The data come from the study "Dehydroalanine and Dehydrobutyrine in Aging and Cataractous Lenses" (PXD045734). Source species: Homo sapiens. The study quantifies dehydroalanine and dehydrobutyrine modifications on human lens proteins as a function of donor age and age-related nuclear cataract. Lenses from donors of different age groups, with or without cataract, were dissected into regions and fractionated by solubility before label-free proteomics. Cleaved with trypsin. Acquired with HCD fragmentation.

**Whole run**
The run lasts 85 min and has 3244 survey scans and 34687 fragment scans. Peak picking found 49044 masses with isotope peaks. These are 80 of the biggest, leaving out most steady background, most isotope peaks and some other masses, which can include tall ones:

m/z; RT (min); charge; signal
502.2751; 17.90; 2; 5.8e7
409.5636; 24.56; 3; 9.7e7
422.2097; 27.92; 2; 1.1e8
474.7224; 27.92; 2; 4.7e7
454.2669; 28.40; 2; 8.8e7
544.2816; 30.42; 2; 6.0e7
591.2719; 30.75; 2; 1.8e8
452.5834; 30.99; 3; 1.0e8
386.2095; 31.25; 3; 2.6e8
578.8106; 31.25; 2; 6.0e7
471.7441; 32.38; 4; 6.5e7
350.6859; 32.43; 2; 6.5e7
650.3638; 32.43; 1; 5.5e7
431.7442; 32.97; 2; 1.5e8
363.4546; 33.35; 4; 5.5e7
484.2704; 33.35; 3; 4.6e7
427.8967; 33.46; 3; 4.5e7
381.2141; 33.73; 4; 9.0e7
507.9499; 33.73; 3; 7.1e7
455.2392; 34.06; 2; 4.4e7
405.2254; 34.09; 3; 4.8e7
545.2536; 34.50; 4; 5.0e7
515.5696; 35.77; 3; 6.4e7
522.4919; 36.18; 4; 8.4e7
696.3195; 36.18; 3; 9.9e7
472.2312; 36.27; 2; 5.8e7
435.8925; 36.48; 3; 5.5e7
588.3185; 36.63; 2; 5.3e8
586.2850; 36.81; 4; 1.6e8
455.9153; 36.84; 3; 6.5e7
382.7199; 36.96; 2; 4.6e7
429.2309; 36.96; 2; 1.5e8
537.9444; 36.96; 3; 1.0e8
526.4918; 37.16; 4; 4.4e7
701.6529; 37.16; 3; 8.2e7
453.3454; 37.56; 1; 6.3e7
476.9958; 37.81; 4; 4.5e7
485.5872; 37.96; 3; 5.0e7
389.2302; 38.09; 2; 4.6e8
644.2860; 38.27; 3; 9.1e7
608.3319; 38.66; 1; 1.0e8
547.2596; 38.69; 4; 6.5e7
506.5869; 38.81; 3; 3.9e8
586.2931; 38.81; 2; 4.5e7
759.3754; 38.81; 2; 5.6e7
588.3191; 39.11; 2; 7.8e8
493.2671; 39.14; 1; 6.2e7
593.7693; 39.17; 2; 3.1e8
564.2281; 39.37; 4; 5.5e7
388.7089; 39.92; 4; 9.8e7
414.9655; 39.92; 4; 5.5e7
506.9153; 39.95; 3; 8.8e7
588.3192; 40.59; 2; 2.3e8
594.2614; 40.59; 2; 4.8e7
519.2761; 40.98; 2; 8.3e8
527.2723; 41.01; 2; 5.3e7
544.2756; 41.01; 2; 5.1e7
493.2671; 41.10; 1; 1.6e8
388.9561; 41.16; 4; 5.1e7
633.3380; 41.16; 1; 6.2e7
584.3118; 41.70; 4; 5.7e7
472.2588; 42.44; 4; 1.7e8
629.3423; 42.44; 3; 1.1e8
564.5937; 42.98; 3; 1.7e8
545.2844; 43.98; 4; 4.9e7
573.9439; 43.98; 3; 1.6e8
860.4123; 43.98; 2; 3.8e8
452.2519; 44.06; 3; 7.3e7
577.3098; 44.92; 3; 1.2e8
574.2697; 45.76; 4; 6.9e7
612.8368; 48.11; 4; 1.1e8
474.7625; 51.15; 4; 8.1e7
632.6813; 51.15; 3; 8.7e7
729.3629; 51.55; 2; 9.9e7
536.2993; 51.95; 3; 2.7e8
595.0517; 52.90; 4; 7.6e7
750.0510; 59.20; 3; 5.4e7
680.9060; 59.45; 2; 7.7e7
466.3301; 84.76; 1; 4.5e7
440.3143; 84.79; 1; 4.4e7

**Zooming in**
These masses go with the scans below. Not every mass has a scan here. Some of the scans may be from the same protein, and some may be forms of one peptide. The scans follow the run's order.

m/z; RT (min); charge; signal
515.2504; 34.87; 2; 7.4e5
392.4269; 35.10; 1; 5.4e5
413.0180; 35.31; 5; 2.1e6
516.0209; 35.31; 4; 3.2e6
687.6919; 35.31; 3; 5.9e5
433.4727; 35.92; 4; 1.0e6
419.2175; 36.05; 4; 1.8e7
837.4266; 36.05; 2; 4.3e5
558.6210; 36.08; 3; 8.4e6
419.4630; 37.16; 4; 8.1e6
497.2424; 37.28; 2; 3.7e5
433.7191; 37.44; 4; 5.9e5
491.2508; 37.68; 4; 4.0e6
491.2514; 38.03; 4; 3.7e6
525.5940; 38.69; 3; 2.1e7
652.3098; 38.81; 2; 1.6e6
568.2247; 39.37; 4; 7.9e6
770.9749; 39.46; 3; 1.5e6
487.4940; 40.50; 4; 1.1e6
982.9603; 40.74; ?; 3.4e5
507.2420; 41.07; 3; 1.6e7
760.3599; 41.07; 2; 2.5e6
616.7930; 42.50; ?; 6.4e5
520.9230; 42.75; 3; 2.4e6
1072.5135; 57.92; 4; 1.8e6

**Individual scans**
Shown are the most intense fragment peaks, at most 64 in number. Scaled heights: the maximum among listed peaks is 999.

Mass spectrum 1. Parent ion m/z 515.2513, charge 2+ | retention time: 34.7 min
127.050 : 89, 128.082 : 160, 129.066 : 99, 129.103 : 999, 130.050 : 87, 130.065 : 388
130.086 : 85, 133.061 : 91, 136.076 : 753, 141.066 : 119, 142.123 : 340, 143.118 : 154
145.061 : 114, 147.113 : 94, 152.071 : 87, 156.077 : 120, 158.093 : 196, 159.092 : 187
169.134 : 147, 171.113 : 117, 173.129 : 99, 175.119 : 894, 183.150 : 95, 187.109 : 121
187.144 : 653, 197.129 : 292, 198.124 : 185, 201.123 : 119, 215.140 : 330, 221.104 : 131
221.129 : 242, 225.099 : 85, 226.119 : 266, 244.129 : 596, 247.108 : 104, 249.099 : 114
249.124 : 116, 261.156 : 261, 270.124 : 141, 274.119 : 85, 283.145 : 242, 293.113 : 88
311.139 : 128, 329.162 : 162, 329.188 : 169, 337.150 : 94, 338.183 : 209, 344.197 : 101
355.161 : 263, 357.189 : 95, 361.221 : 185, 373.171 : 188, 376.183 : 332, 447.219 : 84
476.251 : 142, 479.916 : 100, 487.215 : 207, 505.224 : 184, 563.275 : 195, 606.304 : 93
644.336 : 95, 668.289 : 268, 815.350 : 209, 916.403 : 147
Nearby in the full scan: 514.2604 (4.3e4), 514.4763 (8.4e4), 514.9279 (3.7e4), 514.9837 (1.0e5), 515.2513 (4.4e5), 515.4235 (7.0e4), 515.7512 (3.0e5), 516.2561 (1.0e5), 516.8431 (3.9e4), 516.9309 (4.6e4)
Assignments: y1 +N at 133.061 | y2 +K at 261.156 | y3 +D at 376.183 | y4 +E at 505.224 | y5 +Y at 668.289 | y6 +F at 815.350 | y7 +T at 916.403 | b2 +IT at 215.140 | y2-NH3 at 244.129 | y4-H2O at 487.215 | b2-H2O at 197.129 | b3-H2O at 344.197 | a2 at 187.144 | internal EDK-H2O at 355.161 | internal EDK at 373.171 | Imm-Y at 136.076
ID: ITFYEDKN 99%
From: Gamma-crystallin S (CRYGS, P22914)

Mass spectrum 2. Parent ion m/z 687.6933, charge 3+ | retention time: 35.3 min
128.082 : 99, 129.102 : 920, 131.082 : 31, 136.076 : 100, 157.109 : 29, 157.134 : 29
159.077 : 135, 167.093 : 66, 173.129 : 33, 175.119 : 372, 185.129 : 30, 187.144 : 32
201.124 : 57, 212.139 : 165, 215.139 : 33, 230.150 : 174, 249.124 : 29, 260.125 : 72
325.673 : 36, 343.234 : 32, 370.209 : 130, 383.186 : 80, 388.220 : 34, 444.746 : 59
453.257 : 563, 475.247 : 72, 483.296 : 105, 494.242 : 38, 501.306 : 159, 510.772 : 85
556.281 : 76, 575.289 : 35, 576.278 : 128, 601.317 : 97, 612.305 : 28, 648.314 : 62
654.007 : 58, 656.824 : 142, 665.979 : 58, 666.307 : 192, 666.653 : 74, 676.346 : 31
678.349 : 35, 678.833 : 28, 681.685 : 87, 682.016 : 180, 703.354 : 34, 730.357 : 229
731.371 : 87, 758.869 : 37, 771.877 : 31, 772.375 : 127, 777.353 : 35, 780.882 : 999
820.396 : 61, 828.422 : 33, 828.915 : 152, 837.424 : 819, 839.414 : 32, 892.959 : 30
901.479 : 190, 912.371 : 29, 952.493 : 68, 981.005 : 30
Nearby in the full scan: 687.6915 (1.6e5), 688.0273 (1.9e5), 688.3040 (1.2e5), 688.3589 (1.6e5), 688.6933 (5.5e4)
Assignments: y1 +R at 175.119 | y7(2+) at 453.257 | y8(2+) +D at 510.772 | y9(2+) +E at 575.289 | y10(2+) +Y at 656.824 | y11(2+) +F at 730.357 | y12(2+) +T at 780.882 | y14(2+) +KI at 901.479 | y14(3+) at 601.317 | y16(3+) +GT at 654.007 | b2 +TG at 159.077 | b3 +T at 260.125 | b4 +K at 388.220 | b5 +I at 501.306 | b14(2+) at 837.424 | y1-H2O at 157.109 | y7-NH3(2+) at 444.746 | y10-NH3(2+) at 648.314 | y12-H2O(2+) at 771.877 | y12-NH3(2+) at 772.375 | y14-NH3(2+) at 892.959 | b4-H2O at 370.209 | b5-H2O at 483.296 | a2 at 131.082 | prec-H2O(3+) at 681.685 | prec-NH3(3+) at 682.016 | internal IT-CO at 187.144 | internal TK-H2O at 212.139 | internal IT at 215.139 | internal TK at 230.150 | internal TF at 249.124 | internal TKI at 343.234 | Imm-Y at 136.076
ID: TGTKITFYEDKNFQGRR 99%
From: Gamma-crystallin S (CRYGS, P22914)

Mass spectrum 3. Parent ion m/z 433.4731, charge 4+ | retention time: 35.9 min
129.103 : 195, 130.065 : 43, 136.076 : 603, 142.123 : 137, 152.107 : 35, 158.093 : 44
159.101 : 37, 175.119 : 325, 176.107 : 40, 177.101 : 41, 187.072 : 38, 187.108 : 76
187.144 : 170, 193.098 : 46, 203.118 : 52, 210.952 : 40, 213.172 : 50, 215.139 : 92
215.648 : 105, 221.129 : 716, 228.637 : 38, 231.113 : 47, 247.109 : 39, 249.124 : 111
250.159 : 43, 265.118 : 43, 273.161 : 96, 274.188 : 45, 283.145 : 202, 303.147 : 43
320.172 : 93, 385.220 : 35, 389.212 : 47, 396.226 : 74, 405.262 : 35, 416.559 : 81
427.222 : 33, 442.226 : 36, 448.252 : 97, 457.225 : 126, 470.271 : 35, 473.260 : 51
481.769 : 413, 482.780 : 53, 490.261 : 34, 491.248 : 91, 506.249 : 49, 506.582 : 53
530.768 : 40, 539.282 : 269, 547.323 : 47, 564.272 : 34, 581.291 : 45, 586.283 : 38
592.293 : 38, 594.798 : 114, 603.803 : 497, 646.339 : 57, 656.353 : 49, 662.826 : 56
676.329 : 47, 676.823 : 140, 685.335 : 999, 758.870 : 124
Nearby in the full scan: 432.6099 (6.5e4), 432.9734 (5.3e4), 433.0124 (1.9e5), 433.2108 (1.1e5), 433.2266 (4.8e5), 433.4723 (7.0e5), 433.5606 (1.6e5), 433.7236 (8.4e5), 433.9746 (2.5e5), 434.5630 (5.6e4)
Assignments: y1 +R at 175.119 | y6(2+) at 389.212 | y7(2+) +K[Carbamidomethyl] at 481.769 | y8(2+) +D at 539.282 | y9(2+) +E at 603.803 | y10(2+) +Y at 685.335 | y10(3+) at 457.225 | y11(2+) +F at 758.870 | y11(3+) at 506.249 | b2 +IT at 215.139 | y1-NH3 at 158.093 | y5-NH3 at 646.339 | y7-NH3(2+) at 473.260 | y8-NH3(2+) at 530.768 | y9-H2O(2+) at 594.798 | y10-H2O(2+) at 676.329 | y10-NH3(2+) at 676.823 | a2 at 187.144 | internal TF-CO at 221.129 | internal TF-H2O at 231.113 | internal TF at 249.124 | Imm-Y at 136.076 | y11(3+) iso1 at 506.582
ID: ITFYEDK[Carbamidomethyl]NFQGRR 70%
From: Gamma-crystallin S (CRYGS, P22914), if the peptide is right

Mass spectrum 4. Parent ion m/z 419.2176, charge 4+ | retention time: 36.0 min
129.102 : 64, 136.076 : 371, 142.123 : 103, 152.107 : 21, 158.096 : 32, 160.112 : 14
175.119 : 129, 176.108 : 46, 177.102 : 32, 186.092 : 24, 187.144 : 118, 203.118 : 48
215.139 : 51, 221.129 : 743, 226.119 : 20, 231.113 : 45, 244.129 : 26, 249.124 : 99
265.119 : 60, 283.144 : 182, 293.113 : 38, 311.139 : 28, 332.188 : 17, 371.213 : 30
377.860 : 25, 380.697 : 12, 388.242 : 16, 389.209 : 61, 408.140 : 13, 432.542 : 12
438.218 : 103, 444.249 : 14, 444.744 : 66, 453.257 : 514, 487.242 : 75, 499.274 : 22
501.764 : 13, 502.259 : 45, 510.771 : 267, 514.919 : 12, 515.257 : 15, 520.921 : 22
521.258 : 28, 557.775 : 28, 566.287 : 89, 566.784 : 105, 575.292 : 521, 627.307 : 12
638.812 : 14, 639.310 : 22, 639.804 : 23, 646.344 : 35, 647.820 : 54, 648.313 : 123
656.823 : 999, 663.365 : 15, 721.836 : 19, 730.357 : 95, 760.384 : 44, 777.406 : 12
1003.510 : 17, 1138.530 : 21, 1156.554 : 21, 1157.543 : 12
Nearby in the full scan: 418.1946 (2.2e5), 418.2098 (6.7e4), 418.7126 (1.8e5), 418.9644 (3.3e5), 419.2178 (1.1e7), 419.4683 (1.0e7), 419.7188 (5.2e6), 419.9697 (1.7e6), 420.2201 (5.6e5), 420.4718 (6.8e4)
Against scan 2, the neutral mass is about 387.22 Da lighter. Recurring here: that scan's y1, y7(2+), y8(2+), y9(2+), y10(2+) and y11(2+).
Assignments: y1 +R at 175.119 | y3 +GR at 388.242 | y5 +FQ at 663.365 | y5(2+) at 332.188 | y6 +N at 777.406 | y6(2+) at 389.209 | y7(2+) +K at 453.257 | y8(2+) +D at 510.771 | y9(2+) +E at 575.292 | y10(2+) +Y at 656.823 | y10(3+) at 438.218 | y11(2+) +F at 730.357 | y11(3+) at 487.242 | y12(3+) +T at 520.921 | b2 +IT at 215.139 | y3-NH3 at 371.213 | y4-NH3 at 499.274 | y5-NH3 at 646.344 | y6-NH3 at 760.384 | y6-NH3(2+) at 380.697 | y7-NH3(2+) at 444.744 | y8-NH3 at 1003.510 | y8-H2O(2+) at 501.764 | y8-NH3(2+) at 502.259 | y9-H2O(2+) at 566.287 | y9-NH3(2+) at 566.784 | y10-H2O(2+) at 647.820 | y10-NH3(2+) at 648.313 | a2 at 187.144 | internal TF-CO at 221.129 | internal TF-H2O at 231.113 | internal DK at 244.129 | internal TF at 249.124 | internal YE-CO at 265.119 | internal FY-CO at 283.144 | internal YE at 293.113 | internal FY at 311.139 | internal YED at 408.140 | Imm-Y at 136.076 | y12(3+) iso1 at 521.258
ID: ITFYEDKNFQGRR 99%
From: Gamma-crystallin S (CRYGS, P22914)

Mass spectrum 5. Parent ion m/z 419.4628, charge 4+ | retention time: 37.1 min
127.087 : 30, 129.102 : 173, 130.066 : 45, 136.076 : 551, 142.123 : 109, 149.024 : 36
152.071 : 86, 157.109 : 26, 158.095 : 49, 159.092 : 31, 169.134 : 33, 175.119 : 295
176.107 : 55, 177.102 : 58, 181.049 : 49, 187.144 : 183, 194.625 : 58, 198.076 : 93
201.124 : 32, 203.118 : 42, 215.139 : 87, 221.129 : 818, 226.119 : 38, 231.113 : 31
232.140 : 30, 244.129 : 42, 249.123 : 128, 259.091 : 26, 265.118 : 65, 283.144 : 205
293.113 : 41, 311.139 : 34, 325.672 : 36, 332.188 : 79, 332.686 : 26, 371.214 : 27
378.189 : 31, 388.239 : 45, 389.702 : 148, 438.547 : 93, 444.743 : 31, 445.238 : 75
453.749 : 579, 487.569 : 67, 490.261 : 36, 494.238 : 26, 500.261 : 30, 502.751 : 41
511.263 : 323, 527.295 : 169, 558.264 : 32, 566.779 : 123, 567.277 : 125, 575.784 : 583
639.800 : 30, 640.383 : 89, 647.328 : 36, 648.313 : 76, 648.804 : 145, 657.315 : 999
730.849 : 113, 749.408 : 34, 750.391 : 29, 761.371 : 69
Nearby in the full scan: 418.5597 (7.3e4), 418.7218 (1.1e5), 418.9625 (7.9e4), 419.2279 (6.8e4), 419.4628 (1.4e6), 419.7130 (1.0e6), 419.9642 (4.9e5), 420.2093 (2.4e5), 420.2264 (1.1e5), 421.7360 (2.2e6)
Against scan 4, this peptide measures about 0.98 Da heavier. The peaks in common include that scan's b2, y1 and y3. Shifted by that mass, divided by the ion's charge: scan 4's y6(2+) to 389.702, y7(2+) to 453.749, y8(2+) to 511.263, y9(2+) to 575.784, y10(2+) to 657.315.
Assignments: y1 +R at 175.119 | y3 +GR at 388.239 | y3(2+) at 194.625 | y6(2+) +NFQ[Deamidated] at 389.702 | y7(2+) +K at 453.749 | y8(2+) +D at 511.263 | y9(2+) +E at 575.784 | y10(2+) +Y at 657.315 | y10(3+) at 438.547 | y11(2+) +F at 730.849 | y11(3+) at 487.569 | b2 +IT at 215.139 | y1-H2O at 157.109 | y1-NH3 at 158.095 | y3-NH3 at 371.214 | y4-NH3 at 500.261 | y5-NH3 at 647.328 | y6-NH3 at 761.371 | y7-NH3(2+) at 445.238 | y8-NH3(2+) at 502.751 | y9-H2O(2+) at 566.779 | y10-H2O(2+) at 648.313 | y10-NH3(2+) at 648.804 | a2 at 187.144 | internal TF-CO at 221.129 | internal TF-H2O at 231.113 | internal DK at 244.129 | internal TF at 249.123 | internal YE-CO at 265.118 | internal FY-CO at 283.144 | internal YE at 293.113 | internal FY at 311.139 | Imm-Y at 136.076 | y9-H2O(2+) iso1 at 567.277
ID: ITFYEDKNFQ[Deamidated]GRR 80%; alternatively ITFYEDKN[Deamidated]FQGRR 15%
From: Gamma-crystallin S (CRYGS, P22914)

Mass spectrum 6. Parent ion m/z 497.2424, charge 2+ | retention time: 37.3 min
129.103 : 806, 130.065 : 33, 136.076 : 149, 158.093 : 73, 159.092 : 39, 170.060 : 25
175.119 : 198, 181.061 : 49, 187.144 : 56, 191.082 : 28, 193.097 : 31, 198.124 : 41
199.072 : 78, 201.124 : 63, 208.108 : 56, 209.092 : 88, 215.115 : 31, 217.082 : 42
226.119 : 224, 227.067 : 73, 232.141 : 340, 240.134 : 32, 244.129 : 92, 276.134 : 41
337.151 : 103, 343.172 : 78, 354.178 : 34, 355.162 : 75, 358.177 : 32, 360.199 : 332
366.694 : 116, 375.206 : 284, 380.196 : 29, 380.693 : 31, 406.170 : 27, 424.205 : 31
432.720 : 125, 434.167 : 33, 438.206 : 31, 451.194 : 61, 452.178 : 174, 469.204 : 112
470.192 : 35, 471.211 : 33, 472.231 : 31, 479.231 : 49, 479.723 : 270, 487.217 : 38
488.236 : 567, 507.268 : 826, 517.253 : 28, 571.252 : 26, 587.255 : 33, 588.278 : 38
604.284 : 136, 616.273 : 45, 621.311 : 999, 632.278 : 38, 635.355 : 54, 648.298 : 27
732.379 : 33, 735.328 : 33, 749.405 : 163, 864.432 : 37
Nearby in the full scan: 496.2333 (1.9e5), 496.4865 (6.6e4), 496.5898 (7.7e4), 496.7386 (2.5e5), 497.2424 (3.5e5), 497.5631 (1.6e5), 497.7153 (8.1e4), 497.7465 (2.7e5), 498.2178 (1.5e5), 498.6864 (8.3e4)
Assignments: y1 +R at 175.119 | y2 +G at 232.141 | y3 +Q at 360.199 | y4 +F at 507.268 | y5 +N at 621.311 | y6 +K at 749.405 | y6(2+) at 375.206 | y7 +D at 864.432 | y7(2+) at 432.720 | b4 at 487.217 | y1-NH3 at 158.093 | y2-NH3 at 215.115 | y3-NH3 at 343.172 | y5-NH3 at 604.284 | y6-NH3 at 732.379 | y6-NH3(2+) at 366.694 | y7-NH3(2+) at 424.205 | b2-H2O at 227.067 | b3-H2O at 355.162 | b4-H2O at 469.204 | b4-NH3 at 470.192 | b5-H2O at 616.273 | a2 at 217.082 | prec-H2O(2+) at 488.236 | internal DK at 244.129 | internal FQ at 276.134
ID: EDKNFQGR 99%
From: Gamma-crystallin S (CRYGS, P22914)

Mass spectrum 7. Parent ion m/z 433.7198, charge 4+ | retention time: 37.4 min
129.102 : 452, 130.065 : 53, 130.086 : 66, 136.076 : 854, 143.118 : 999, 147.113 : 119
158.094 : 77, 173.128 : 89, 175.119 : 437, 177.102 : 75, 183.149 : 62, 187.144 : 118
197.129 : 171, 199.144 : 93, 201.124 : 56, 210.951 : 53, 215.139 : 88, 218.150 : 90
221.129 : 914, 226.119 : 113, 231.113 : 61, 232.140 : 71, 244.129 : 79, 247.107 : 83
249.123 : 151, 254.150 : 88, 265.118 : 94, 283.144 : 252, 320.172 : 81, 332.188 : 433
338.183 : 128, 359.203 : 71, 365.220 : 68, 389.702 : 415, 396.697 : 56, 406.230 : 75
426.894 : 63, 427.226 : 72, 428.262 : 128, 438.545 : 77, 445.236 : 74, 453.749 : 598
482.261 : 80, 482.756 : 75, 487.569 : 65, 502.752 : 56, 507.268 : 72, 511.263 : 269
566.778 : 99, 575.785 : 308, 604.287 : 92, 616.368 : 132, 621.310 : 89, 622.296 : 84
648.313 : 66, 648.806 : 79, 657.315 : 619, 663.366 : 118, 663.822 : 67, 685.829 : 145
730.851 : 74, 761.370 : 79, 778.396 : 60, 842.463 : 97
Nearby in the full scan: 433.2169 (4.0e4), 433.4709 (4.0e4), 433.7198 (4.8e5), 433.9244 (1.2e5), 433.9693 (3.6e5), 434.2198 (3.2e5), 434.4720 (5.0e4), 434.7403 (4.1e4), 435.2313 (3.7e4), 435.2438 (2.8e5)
Compared with scan 4, this peptide measures about 58.01 Da heavier. Recurring here: that scan's b2, y1, y5 and y5(2+). Moved by the same mass, divided by the ion's charge: scan 4's y7(2+) to 482.261, y9(2+) to 604.287, y10(2+) to 685.829.
Assignments: y1 +R at 175.119 | y3(3+) +GR at 130.086 | y5 +FQ at 663.366 | y5(2+) at 332.188 | y7(2+) +K[Carboxymethyl]N at 482.261 | y9(2+) +ED at 604.287 | y10(2+) +Y at 685.829 | b2 +IT at 215.139 | y1-NH3 at 158.094 | b2-H2O at 197.129 | b4-H2O at 507.268 | a2 at 187.144 | Imm-Y at 136.076
ID: ITFYEDK[Carboxymethyl]NFQGRR 70%
From: Gamma-crystallin S (CRYGS, P22914), if the peptide is right

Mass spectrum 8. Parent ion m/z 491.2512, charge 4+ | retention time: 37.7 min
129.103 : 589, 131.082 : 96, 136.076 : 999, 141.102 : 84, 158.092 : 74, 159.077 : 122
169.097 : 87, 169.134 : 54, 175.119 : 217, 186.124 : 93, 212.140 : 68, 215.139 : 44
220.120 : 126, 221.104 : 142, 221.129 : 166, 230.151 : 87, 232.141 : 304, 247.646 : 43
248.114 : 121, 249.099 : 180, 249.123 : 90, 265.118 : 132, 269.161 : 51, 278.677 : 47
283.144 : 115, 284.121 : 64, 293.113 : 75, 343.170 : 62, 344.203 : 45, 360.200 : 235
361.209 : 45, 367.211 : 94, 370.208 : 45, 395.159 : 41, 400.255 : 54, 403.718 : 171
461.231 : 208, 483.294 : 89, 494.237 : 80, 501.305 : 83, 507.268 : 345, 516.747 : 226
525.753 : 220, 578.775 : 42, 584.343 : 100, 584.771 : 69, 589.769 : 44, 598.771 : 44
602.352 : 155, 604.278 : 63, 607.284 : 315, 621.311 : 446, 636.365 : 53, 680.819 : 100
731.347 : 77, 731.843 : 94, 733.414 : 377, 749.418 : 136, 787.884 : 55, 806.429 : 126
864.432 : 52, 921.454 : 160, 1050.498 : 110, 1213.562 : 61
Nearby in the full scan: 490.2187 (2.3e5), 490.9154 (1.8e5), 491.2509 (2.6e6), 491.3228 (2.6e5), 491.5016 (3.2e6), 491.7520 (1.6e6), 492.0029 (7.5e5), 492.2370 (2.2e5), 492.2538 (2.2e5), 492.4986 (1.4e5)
Assignments: -
ID: no reliable match

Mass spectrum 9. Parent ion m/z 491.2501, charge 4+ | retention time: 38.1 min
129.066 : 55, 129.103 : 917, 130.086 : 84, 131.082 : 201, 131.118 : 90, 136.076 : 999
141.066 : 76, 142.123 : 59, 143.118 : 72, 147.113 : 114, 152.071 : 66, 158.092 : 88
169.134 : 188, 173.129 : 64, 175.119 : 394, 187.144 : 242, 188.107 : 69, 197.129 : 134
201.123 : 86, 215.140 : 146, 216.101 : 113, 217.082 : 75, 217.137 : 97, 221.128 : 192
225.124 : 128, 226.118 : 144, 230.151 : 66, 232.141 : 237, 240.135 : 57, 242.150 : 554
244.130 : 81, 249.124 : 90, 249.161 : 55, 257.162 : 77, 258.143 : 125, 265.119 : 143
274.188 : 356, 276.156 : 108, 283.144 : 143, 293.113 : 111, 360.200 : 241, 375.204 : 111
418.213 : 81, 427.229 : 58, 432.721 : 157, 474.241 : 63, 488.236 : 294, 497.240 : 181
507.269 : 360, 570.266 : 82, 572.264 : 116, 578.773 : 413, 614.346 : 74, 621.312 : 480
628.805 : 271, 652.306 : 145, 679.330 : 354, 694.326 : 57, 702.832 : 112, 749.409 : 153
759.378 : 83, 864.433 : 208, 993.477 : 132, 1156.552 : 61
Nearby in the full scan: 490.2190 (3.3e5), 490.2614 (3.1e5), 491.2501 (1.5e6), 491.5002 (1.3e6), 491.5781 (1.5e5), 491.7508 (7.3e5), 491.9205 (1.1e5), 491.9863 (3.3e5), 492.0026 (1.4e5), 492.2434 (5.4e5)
Compared with scan 6, this peptide measures about 968.50 Da heavier. Shared peaks include that scan's y2, y3, y4, y5, y6, y6(2+), y7 and y7(2+).
Assignments: y1 +R at 175.119 | y2 +G at 232.141 | y3 +Q at 360.200 | y4 +F at 507.269 | y5 +N at 621.312 | y6 +K at 749.409 | y6(2+) at 375.204 | y7 +D at 864.433 | y7(2+) at 432.721 | y8 +E at 993.477 | y8(2+) at 497.240 | y9(2+) +Y at 578.773 | y10(2+) +F at 652.306 | y11(2+) +T at 702.832 | y12(2+) +I at 759.378 | b2 +[Carbamidomethyl]-TG at 216.101 | y1-NH3 at 158.092 | y8-H2O(2+) at 488.236 | y9-NH3(2+) at 570.266 | y11-NH3(2+) at 694.326 | b4-H2O at 427.229 | a1 at 131.082 | internal IT-CO at 187.144 | internal IT-H2O at 197.129 | internal IT at 215.140 | internal TF-CO at 221.128 | internal TK at 230.151 | internal DK at 244.130 | internal TF at 249.124 | internal YE-CO at 265.119 | internal YE at 293.113 | Imm-Y at 136.076
ID: [Carbamidomethyl]-TGTKITFYEDKNFQGR 65%; alternatively TGTK[Carbamidomethyl]ITFYEDKNFQGR 5%
From: Gamma-crystallin S (CRYGS, P22914), if the peptide is right

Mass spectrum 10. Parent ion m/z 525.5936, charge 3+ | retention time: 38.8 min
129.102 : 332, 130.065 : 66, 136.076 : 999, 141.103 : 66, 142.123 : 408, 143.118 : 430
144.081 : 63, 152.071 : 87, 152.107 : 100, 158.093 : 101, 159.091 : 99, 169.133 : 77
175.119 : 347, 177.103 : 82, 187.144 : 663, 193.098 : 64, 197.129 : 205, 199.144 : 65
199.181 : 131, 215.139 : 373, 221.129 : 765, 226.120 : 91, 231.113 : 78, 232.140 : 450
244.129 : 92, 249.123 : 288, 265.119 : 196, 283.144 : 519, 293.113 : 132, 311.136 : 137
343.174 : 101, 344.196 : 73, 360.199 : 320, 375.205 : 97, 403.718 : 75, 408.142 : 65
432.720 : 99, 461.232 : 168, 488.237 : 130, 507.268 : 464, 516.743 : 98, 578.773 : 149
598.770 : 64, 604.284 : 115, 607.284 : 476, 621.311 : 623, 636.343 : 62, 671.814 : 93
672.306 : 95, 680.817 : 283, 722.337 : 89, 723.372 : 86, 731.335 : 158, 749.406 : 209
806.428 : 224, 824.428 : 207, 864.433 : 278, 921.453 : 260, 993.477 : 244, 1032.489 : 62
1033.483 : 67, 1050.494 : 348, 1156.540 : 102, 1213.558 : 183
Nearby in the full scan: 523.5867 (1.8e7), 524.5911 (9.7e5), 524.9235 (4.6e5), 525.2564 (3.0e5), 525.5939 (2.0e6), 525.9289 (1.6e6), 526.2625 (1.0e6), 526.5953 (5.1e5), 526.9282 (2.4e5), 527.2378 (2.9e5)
Assignments: y1 +R at 175.119 | y2 +G at 232.140 | y3 +Q at 360.199 | y4 +F at 507.268 | y5 +N at 621.311 | y6 +K[Carbamidomethyl] at 806.428 | y6(2+) at 403.718 | y7 +D at 921.453 | y7(2+) at 461.232 | y8 +E at 1050.494 | y9 +Y at 1213.558 | y9(2+) at 607.284 | y10(2+) +F at 680.817 | y11(2+) +T at 731.335 | b2 +IT at 215.139 | y1-NH3 at 158.093 | y3-NH3 at 343.174 | y5-NH3 at 604.284 | y8-H2O at 1032.489 | y8-H2O(2+) at 516.743 | y9-NH3(2+) at 598.770 | y10-H2O(2+) at 671.814 | y11-H2O(2+) at 722.337 | b2-H2O at 197.129 | b3-H2O at 344.196 | a2 at 187.144 | internal TF-CO at 221.129 | internal TF-H2O at 231.113 | internal TF at 249.123 | internal YE-CO at 265.119 | internal YE at 293.113 | internal YED at 408.142 | Imm-Y at 136.076
ID: ITFYEDK[Carbamidomethyl]NFQGR 50%; alternatively ITFYED[Carbamidomethyl]KNFQGR 15%; alternatively ITFYE[Carbamidomethyl]DKNFQGR 10%
From: Gamma-crystallin S (CRYGS, P22914), if the peptide is right

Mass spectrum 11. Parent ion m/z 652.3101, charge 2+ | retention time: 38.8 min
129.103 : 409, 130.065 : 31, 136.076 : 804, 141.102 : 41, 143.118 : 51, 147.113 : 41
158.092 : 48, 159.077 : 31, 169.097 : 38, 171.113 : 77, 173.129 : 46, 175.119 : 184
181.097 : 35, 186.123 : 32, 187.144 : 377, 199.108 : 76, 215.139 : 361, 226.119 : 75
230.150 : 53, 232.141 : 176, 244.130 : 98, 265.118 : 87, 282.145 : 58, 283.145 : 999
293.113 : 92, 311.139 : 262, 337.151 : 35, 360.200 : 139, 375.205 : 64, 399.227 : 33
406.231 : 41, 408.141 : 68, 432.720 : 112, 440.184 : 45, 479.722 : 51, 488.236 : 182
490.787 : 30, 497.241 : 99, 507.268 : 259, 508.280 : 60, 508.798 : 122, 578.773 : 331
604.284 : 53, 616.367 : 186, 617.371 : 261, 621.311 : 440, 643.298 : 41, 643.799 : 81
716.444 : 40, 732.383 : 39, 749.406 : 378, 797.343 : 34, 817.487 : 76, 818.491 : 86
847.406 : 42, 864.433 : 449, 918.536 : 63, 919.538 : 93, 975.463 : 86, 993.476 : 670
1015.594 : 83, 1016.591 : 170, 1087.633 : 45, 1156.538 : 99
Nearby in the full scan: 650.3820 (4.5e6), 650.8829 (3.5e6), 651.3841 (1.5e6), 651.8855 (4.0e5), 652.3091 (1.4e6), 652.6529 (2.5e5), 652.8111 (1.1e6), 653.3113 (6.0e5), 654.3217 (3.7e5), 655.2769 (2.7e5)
Compared with scan 6, the neutral mass is about 310.14 Da heavier. Recurring here: scan 6's y2, y3, y4, y5, y6, y6(2+), y7 and y7(2+). Moved by the same mass: that scan's b4 to 797.343 (b6 here).
Assignments: y1 +R at 175.119 | y2 +G at 232.141 | y3 +Q at 360.200 | y4 +F at 507.268 | y5 +N at 621.311 | y6 +K at 749.406 | y6(2+) at 375.205 | y7 +D at 864.433 | y7(2+) at 432.720 | y8 +E at 993.476 | y8(2+) at 497.241 | y9 +Y at 1156.538 | y9(2+) at 578.773 | b2 +FY at 311.139 | b3 +E at 440.184 | b6 +DKN at 797.343 | y1-NH3 at 158.092 | y5-NH3 at 604.284 | y6-NH3 at 732.383 | y7-NH3 at 847.406 | y8-H2O at 975.463 | y8-H2O(2+) at 488.236 | a2 at 283.145 | prec-H2O(2+) at 643.298 | prec-NH3(2+) at 643.799 | internal DK at 244.130 | internal YE-CO at 265.118 | internal YE at 293.113 | internal YED at 408.141 | Imm-Y at 136.076
ID: FYEDKNFQGR 99%
From: Gamma-crystallin S (CRYGS, P22914)

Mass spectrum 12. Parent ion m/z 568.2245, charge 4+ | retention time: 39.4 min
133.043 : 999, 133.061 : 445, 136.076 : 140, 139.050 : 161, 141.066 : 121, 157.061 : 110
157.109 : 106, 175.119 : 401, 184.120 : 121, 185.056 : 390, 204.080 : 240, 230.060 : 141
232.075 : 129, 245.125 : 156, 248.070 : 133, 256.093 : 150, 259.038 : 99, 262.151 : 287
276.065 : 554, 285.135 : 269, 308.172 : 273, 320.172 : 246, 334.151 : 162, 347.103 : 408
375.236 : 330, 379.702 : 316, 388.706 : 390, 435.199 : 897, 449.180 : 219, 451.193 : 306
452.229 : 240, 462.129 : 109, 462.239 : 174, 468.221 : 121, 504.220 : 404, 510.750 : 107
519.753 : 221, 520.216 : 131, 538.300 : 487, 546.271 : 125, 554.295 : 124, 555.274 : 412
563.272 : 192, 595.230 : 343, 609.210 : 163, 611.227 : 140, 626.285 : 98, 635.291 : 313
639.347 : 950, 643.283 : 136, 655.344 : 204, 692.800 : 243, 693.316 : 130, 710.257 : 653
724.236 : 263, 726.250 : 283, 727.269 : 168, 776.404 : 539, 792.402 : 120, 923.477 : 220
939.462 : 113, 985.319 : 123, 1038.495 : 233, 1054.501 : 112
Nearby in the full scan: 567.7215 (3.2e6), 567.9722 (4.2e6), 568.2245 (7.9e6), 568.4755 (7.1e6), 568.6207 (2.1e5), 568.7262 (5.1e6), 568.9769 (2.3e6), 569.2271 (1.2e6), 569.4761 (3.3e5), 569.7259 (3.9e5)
Assignments: -
ID: unidentified

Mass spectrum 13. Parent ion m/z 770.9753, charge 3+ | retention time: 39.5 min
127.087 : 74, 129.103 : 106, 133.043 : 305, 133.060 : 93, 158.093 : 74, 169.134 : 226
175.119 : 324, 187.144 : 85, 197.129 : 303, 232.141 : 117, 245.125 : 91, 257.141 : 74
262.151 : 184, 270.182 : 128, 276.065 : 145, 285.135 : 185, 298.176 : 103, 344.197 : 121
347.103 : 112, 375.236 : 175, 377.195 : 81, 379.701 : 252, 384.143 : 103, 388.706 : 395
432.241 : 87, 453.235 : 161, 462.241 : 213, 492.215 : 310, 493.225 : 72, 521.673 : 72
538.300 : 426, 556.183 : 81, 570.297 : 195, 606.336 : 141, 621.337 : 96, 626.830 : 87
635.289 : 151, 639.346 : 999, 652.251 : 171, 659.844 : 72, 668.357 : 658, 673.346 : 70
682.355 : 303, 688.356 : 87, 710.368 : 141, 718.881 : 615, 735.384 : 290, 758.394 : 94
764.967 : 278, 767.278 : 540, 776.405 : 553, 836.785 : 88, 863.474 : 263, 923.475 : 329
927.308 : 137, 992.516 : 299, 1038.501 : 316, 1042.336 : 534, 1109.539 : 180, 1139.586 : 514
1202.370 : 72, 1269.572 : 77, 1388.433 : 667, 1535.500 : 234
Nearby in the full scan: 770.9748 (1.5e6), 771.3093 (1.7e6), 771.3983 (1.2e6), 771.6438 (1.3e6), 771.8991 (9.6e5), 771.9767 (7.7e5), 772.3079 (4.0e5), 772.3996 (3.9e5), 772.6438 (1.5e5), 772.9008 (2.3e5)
Assignments: y1 +R at 175.119 | y2 +S at 262.151 | y3 +L at 375.236 | y4 +Y at 538.300 | y5 +T at 639.346 | y6 +H at 776.405 | y6(2+) at 388.706 | y7 +F at 923.475 | y7(2+) at 462.241 | y8 +D at 1038.501 | y9 +A at 1109.539 | y10 +C[Carbamidomethyl] at 1269.572 | y10(2+) at 635.289 | b2 +[Carbamidomethyl]-RY at 377.195 | b3 +D at 492.215 | b4 +C[Carbamidomethyl] at 652.251 | b5 +D at 767.278 | b5(2+) at 384.143 | b6 +C[Carbamidomethyl] at 927.308 | b7 +D at 1042.336 | b7(2+) at 521.673 | b8 +C[Carbamidomethyl] at 1202.370 | b10 +AD at 1388.433 | b11 +F at 1535.500 | b12(2+) +H at 836.785 | y1-NH3 at 158.093 | y2-NH3 at 245.125 | y5-H2O at 621.337 | y6-H2O at 758.394 | y6-H2O(2+) at 379.701 | y7-H2O(2+) at 453.235 | prec-H2O(3+) at 764.967 | internal FH-CO at 257.141 | internal DC[Carbamidomethyl] at 276.065 | internal FH at 285.135 | internal DC[Carbamidomethyl]A at 347.103 | Imm-C(cam) at 133.043
ID: [Carbamidomethyl]-RYDC[Carbamidomethyl]DC[Carbamidomethyl]DC[Carbamidomethyl]ADFHTYLSR 65%
From: Gamma-crystallin S (CRYGS, P22914), if the peptide is right

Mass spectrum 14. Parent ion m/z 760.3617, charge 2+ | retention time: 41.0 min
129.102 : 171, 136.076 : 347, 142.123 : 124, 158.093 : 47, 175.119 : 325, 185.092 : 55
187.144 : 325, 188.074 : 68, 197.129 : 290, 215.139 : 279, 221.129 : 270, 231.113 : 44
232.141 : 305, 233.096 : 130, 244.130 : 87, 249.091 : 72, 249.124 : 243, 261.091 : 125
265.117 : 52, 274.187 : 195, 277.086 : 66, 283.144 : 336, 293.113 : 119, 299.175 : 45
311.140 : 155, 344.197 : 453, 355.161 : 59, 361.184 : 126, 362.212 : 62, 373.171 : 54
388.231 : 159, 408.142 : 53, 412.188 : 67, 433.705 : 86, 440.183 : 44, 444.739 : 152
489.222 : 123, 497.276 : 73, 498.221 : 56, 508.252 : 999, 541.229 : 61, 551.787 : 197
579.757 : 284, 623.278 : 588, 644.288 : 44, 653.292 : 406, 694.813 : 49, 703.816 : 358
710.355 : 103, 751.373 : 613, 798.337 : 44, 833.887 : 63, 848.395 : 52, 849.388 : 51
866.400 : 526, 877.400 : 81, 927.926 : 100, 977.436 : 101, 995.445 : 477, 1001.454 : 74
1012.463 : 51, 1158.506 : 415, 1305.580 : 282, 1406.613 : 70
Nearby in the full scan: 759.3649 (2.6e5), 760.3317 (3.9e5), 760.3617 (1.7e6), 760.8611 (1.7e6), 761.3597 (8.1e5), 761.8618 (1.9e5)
Compared with scan 4, this peptide measures about 154.13 Da lighter. Shared peaks include that scan's b2 and y1. Shifted by that mass, divided by the ion's charge: scan 4's y6 to 623.278 (y5 here), y8(2+) to 433.705 (y7(2+) here), y9(2+) to 498.221 (y8(2+) here), y10(2+) to 579.757 (y9(2+) here), y11(2+) to 653.292 (y10(2+) here).
Assignments: y1 +R at 175.119 | y2 +G at 232.141 | y3 +Q[Deamidated] at 361.184 | y4 +F at 508.252 | y5 +N[Deamidated] at 623.278 | y6 +K at 751.373 | y7 +D at 866.400 | y7(2+) at 433.705 | y8 +E at 995.445 | y8(2+) at 498.221 | y9 +Y at 1158.506 | y9(2+) at 579.757 | y10 +F at 1305.580 | y10(2+) at 653.292 | y11 +T at 1406.613 | y11(2+) at 703.816 | b2 +IT at 215.139 | b3 +F at 362.212 | b8 at 1012.463 | y1-NH3 at 158.093 | y7-H2O at 848.395 | y8-H2O at 977.436 | y8-H2O(2+) at 489.222 | y10-H2O(2+) at 644.288 | y11-H2O(2+) at 694.813 | b2-H2O at 197.129 | b3-H2O at 344.197 | a2 at 187.144 | internal TF-CO at 221.129 | internal TF-H2O at 231.113 | internal DK at 244.130 | internal TF at 249.124 | internal YE-CO at 265.117 | internal FY-CO at 283.144 | internal YE at 293.113 | internal FY at 311.140 | internal EDK-H2O at 355.161 | internal EDK at 373.171 | internal YED at 408.142 | internal TFY at 412.188 | internal FYE at 440.183 | internal TFYE at 541.229 | Imm-Y at 136.076
ID: ITFYEDKN[Deamidated]FQ[Deamidated]GR 99%
From: Gamma-crystallin S (CRYGS, P22914)

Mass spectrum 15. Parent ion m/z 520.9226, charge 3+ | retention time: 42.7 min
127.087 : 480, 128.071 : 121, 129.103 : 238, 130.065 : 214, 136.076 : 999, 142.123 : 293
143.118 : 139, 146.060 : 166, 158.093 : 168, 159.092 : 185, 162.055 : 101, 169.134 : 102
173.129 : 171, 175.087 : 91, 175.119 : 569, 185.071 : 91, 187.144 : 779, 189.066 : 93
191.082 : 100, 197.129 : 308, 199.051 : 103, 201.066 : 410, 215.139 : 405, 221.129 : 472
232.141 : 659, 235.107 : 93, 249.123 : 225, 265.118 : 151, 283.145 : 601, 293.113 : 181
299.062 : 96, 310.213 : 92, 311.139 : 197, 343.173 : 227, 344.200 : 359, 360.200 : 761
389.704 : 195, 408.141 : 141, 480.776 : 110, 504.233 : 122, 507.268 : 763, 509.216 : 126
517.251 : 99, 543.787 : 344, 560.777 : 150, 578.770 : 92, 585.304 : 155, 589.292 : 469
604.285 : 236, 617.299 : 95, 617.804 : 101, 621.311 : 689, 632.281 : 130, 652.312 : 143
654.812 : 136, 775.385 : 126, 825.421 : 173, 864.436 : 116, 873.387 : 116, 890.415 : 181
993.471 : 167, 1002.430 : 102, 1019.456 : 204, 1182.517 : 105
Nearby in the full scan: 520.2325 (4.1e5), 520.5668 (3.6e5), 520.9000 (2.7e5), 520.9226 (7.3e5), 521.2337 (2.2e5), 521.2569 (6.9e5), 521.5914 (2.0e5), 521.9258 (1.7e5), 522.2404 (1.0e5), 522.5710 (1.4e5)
Assignments: -
ID: none found

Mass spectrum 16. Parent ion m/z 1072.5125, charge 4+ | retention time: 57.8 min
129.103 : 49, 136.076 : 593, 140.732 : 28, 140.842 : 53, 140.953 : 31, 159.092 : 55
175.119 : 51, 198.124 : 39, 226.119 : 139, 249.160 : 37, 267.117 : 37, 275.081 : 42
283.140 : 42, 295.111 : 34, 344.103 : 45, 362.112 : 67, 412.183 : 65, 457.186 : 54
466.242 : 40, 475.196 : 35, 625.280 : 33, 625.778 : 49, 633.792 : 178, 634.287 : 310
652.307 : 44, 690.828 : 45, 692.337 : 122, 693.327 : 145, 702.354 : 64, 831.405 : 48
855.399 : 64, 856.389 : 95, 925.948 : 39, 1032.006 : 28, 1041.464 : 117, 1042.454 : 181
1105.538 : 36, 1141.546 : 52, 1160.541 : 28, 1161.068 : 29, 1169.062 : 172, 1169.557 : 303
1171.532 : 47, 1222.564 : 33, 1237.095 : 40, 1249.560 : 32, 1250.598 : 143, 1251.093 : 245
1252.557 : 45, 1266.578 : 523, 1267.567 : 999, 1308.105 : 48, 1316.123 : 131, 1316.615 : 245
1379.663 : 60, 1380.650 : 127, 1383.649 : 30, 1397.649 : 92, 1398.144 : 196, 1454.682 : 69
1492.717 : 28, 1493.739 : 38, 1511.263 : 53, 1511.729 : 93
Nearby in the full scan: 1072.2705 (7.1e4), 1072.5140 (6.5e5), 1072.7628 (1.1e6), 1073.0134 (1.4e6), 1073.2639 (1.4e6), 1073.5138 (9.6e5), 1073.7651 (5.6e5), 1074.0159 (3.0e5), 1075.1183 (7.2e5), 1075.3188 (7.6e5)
Assignments: y1 +R at 175.119 | y3 +YQ at 466.242 | y5 +PE at 692.337 | y6 +Y at 855.399 | y8 +GE at 1041.464 | y10 +PQ[Deamidated] at 1267.567 | y10(2+) at 634.287 | y11 +L at 1380.650 | y11(2+) at 690.828 | y12 +I at 1493.739 | y24(2+) at 1492.717 | b2 +C[Carbamidomethyl]N at 275.081 | b3 +S at 362.112 | b4 +I at 475.196 | b6 +KV at 702.354 | b7 +E at 831.405 | b12(2+) at 652.307 | b16(2+) at 925.948 | b21(2+) at 1169.062 | b22(2+) +Y at 1250.598 | b23(2+) +M at 1316.123 | b24(2+) +Y at 1397.649 | y10-H2O at 1249.560 | y10-H2O(2+) at 625.280 | y10-NH3(2+) at 625.778 | b3-H2O at 344.103 | b4-H2O at 457.186 | b13-NH3(2+) at 693.327 | b21-NH3(2+) at 1160.541 | internal YM-CO at 267.117 | internal YM at 295.111 | Imm-Y at 136.076 | Imm-W at 159.092 | b21(2+) iso1 at 1169.557 | b22(2+) iso1 at 1251.093 | b23(2+) iso1 at 1316.615 | b24(2+) iso1 at 1398.144
ID: C[Carbamidomethyl]NSIKVEGGTWAVYERPNFAGYMYILPQ[Deamidated]GEYPEYQR 40%; alternatively C[Carbamidomethyl]NSIKVEGGTWAVYERPN[Deamidated]FAGYMYILPQGEYPEYQR 25%; alternatively C[Carbamidomethyl]NSIKVEGGTWAVYERPNFAGYMYILPQGEYPEYQ[Deamidated]R 15%
From: Gamma-crystallin S (CRYGS, P22914), if the peptide is right

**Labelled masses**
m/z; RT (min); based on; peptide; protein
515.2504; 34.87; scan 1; ITFYEDKN; CRYGS
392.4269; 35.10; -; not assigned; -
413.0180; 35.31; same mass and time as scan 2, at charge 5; TGTKITFYEDKNFQGRR; CRYGS
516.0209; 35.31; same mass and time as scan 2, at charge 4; TGTKITFYEDKNFQGRR; CRYGS
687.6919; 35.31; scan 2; TGTKITFYEDKNFQGRR; CRYGS
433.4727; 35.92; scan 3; ITFYEDK[Carbamidomethyl]NFQGRR (uncertain); CRYGS, if the peptide is right
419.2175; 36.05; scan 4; ITFYEDKNFQGRR; CRYGS
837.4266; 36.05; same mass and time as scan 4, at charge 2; ITFYEDKNFQGRR; CRYGS
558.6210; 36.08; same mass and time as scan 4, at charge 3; ITFYEDKNFQGRR; CRYGS
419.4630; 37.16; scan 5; ITFYEDKNFQ[Deamidated]GRR (site uncertain); CRYGS
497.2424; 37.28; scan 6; EDKNFQGR; CRYGS
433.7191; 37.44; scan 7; ITFYEDK[Carboxymethyl]NFQGRR (uncertain); CRYGS, if the peptide is right
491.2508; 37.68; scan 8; not assigned; -
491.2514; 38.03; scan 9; [Carbamidomethyl]-TGTKITFYEDKNFQGR (uncertain); CRYGS, if the peptide is right
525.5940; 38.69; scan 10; ITFYEDK[Carbamidomethyl]NFQGR (only a guess); CRYGS, if the peptide is right
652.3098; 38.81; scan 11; FYEDKNFQGR; CRYGS
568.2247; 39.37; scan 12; not assigned; -
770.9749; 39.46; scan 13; [Carbamidomethyl]-RYDC[Carbamidomethyl]DC[Carbamidomethyl]DC[Carbamidomethyl]ADFHTYLSR (uncertain); CRYGS, if the peptide is right
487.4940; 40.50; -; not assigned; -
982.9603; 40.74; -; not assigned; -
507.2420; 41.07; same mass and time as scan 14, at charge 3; ITFYEDKN[Deamidated]FQ[Deamidated]GR; CRYGS
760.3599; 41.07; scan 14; ITFYEDKN[Deamidated]FQ[Deamidated]GR; CRYGS
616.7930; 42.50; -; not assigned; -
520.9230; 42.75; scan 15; not assigned; -
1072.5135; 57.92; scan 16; C[Carbamidomethyl]NSIKVEGGTWAVYERPNFAGYMYILPQ[Deamidated]GEYPEYQR (only a guess); CRYGS, if the peptide is right

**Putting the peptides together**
- Scans 1, 2, 4, 5, 6, 11 and 14: 6 peptides of Gamma-crystallin S (CRYGS, P22914). These scans cover residues 4-20 of its 178 residues. Scans 3, 7, 9, 10, 13 and 16 may belong here too.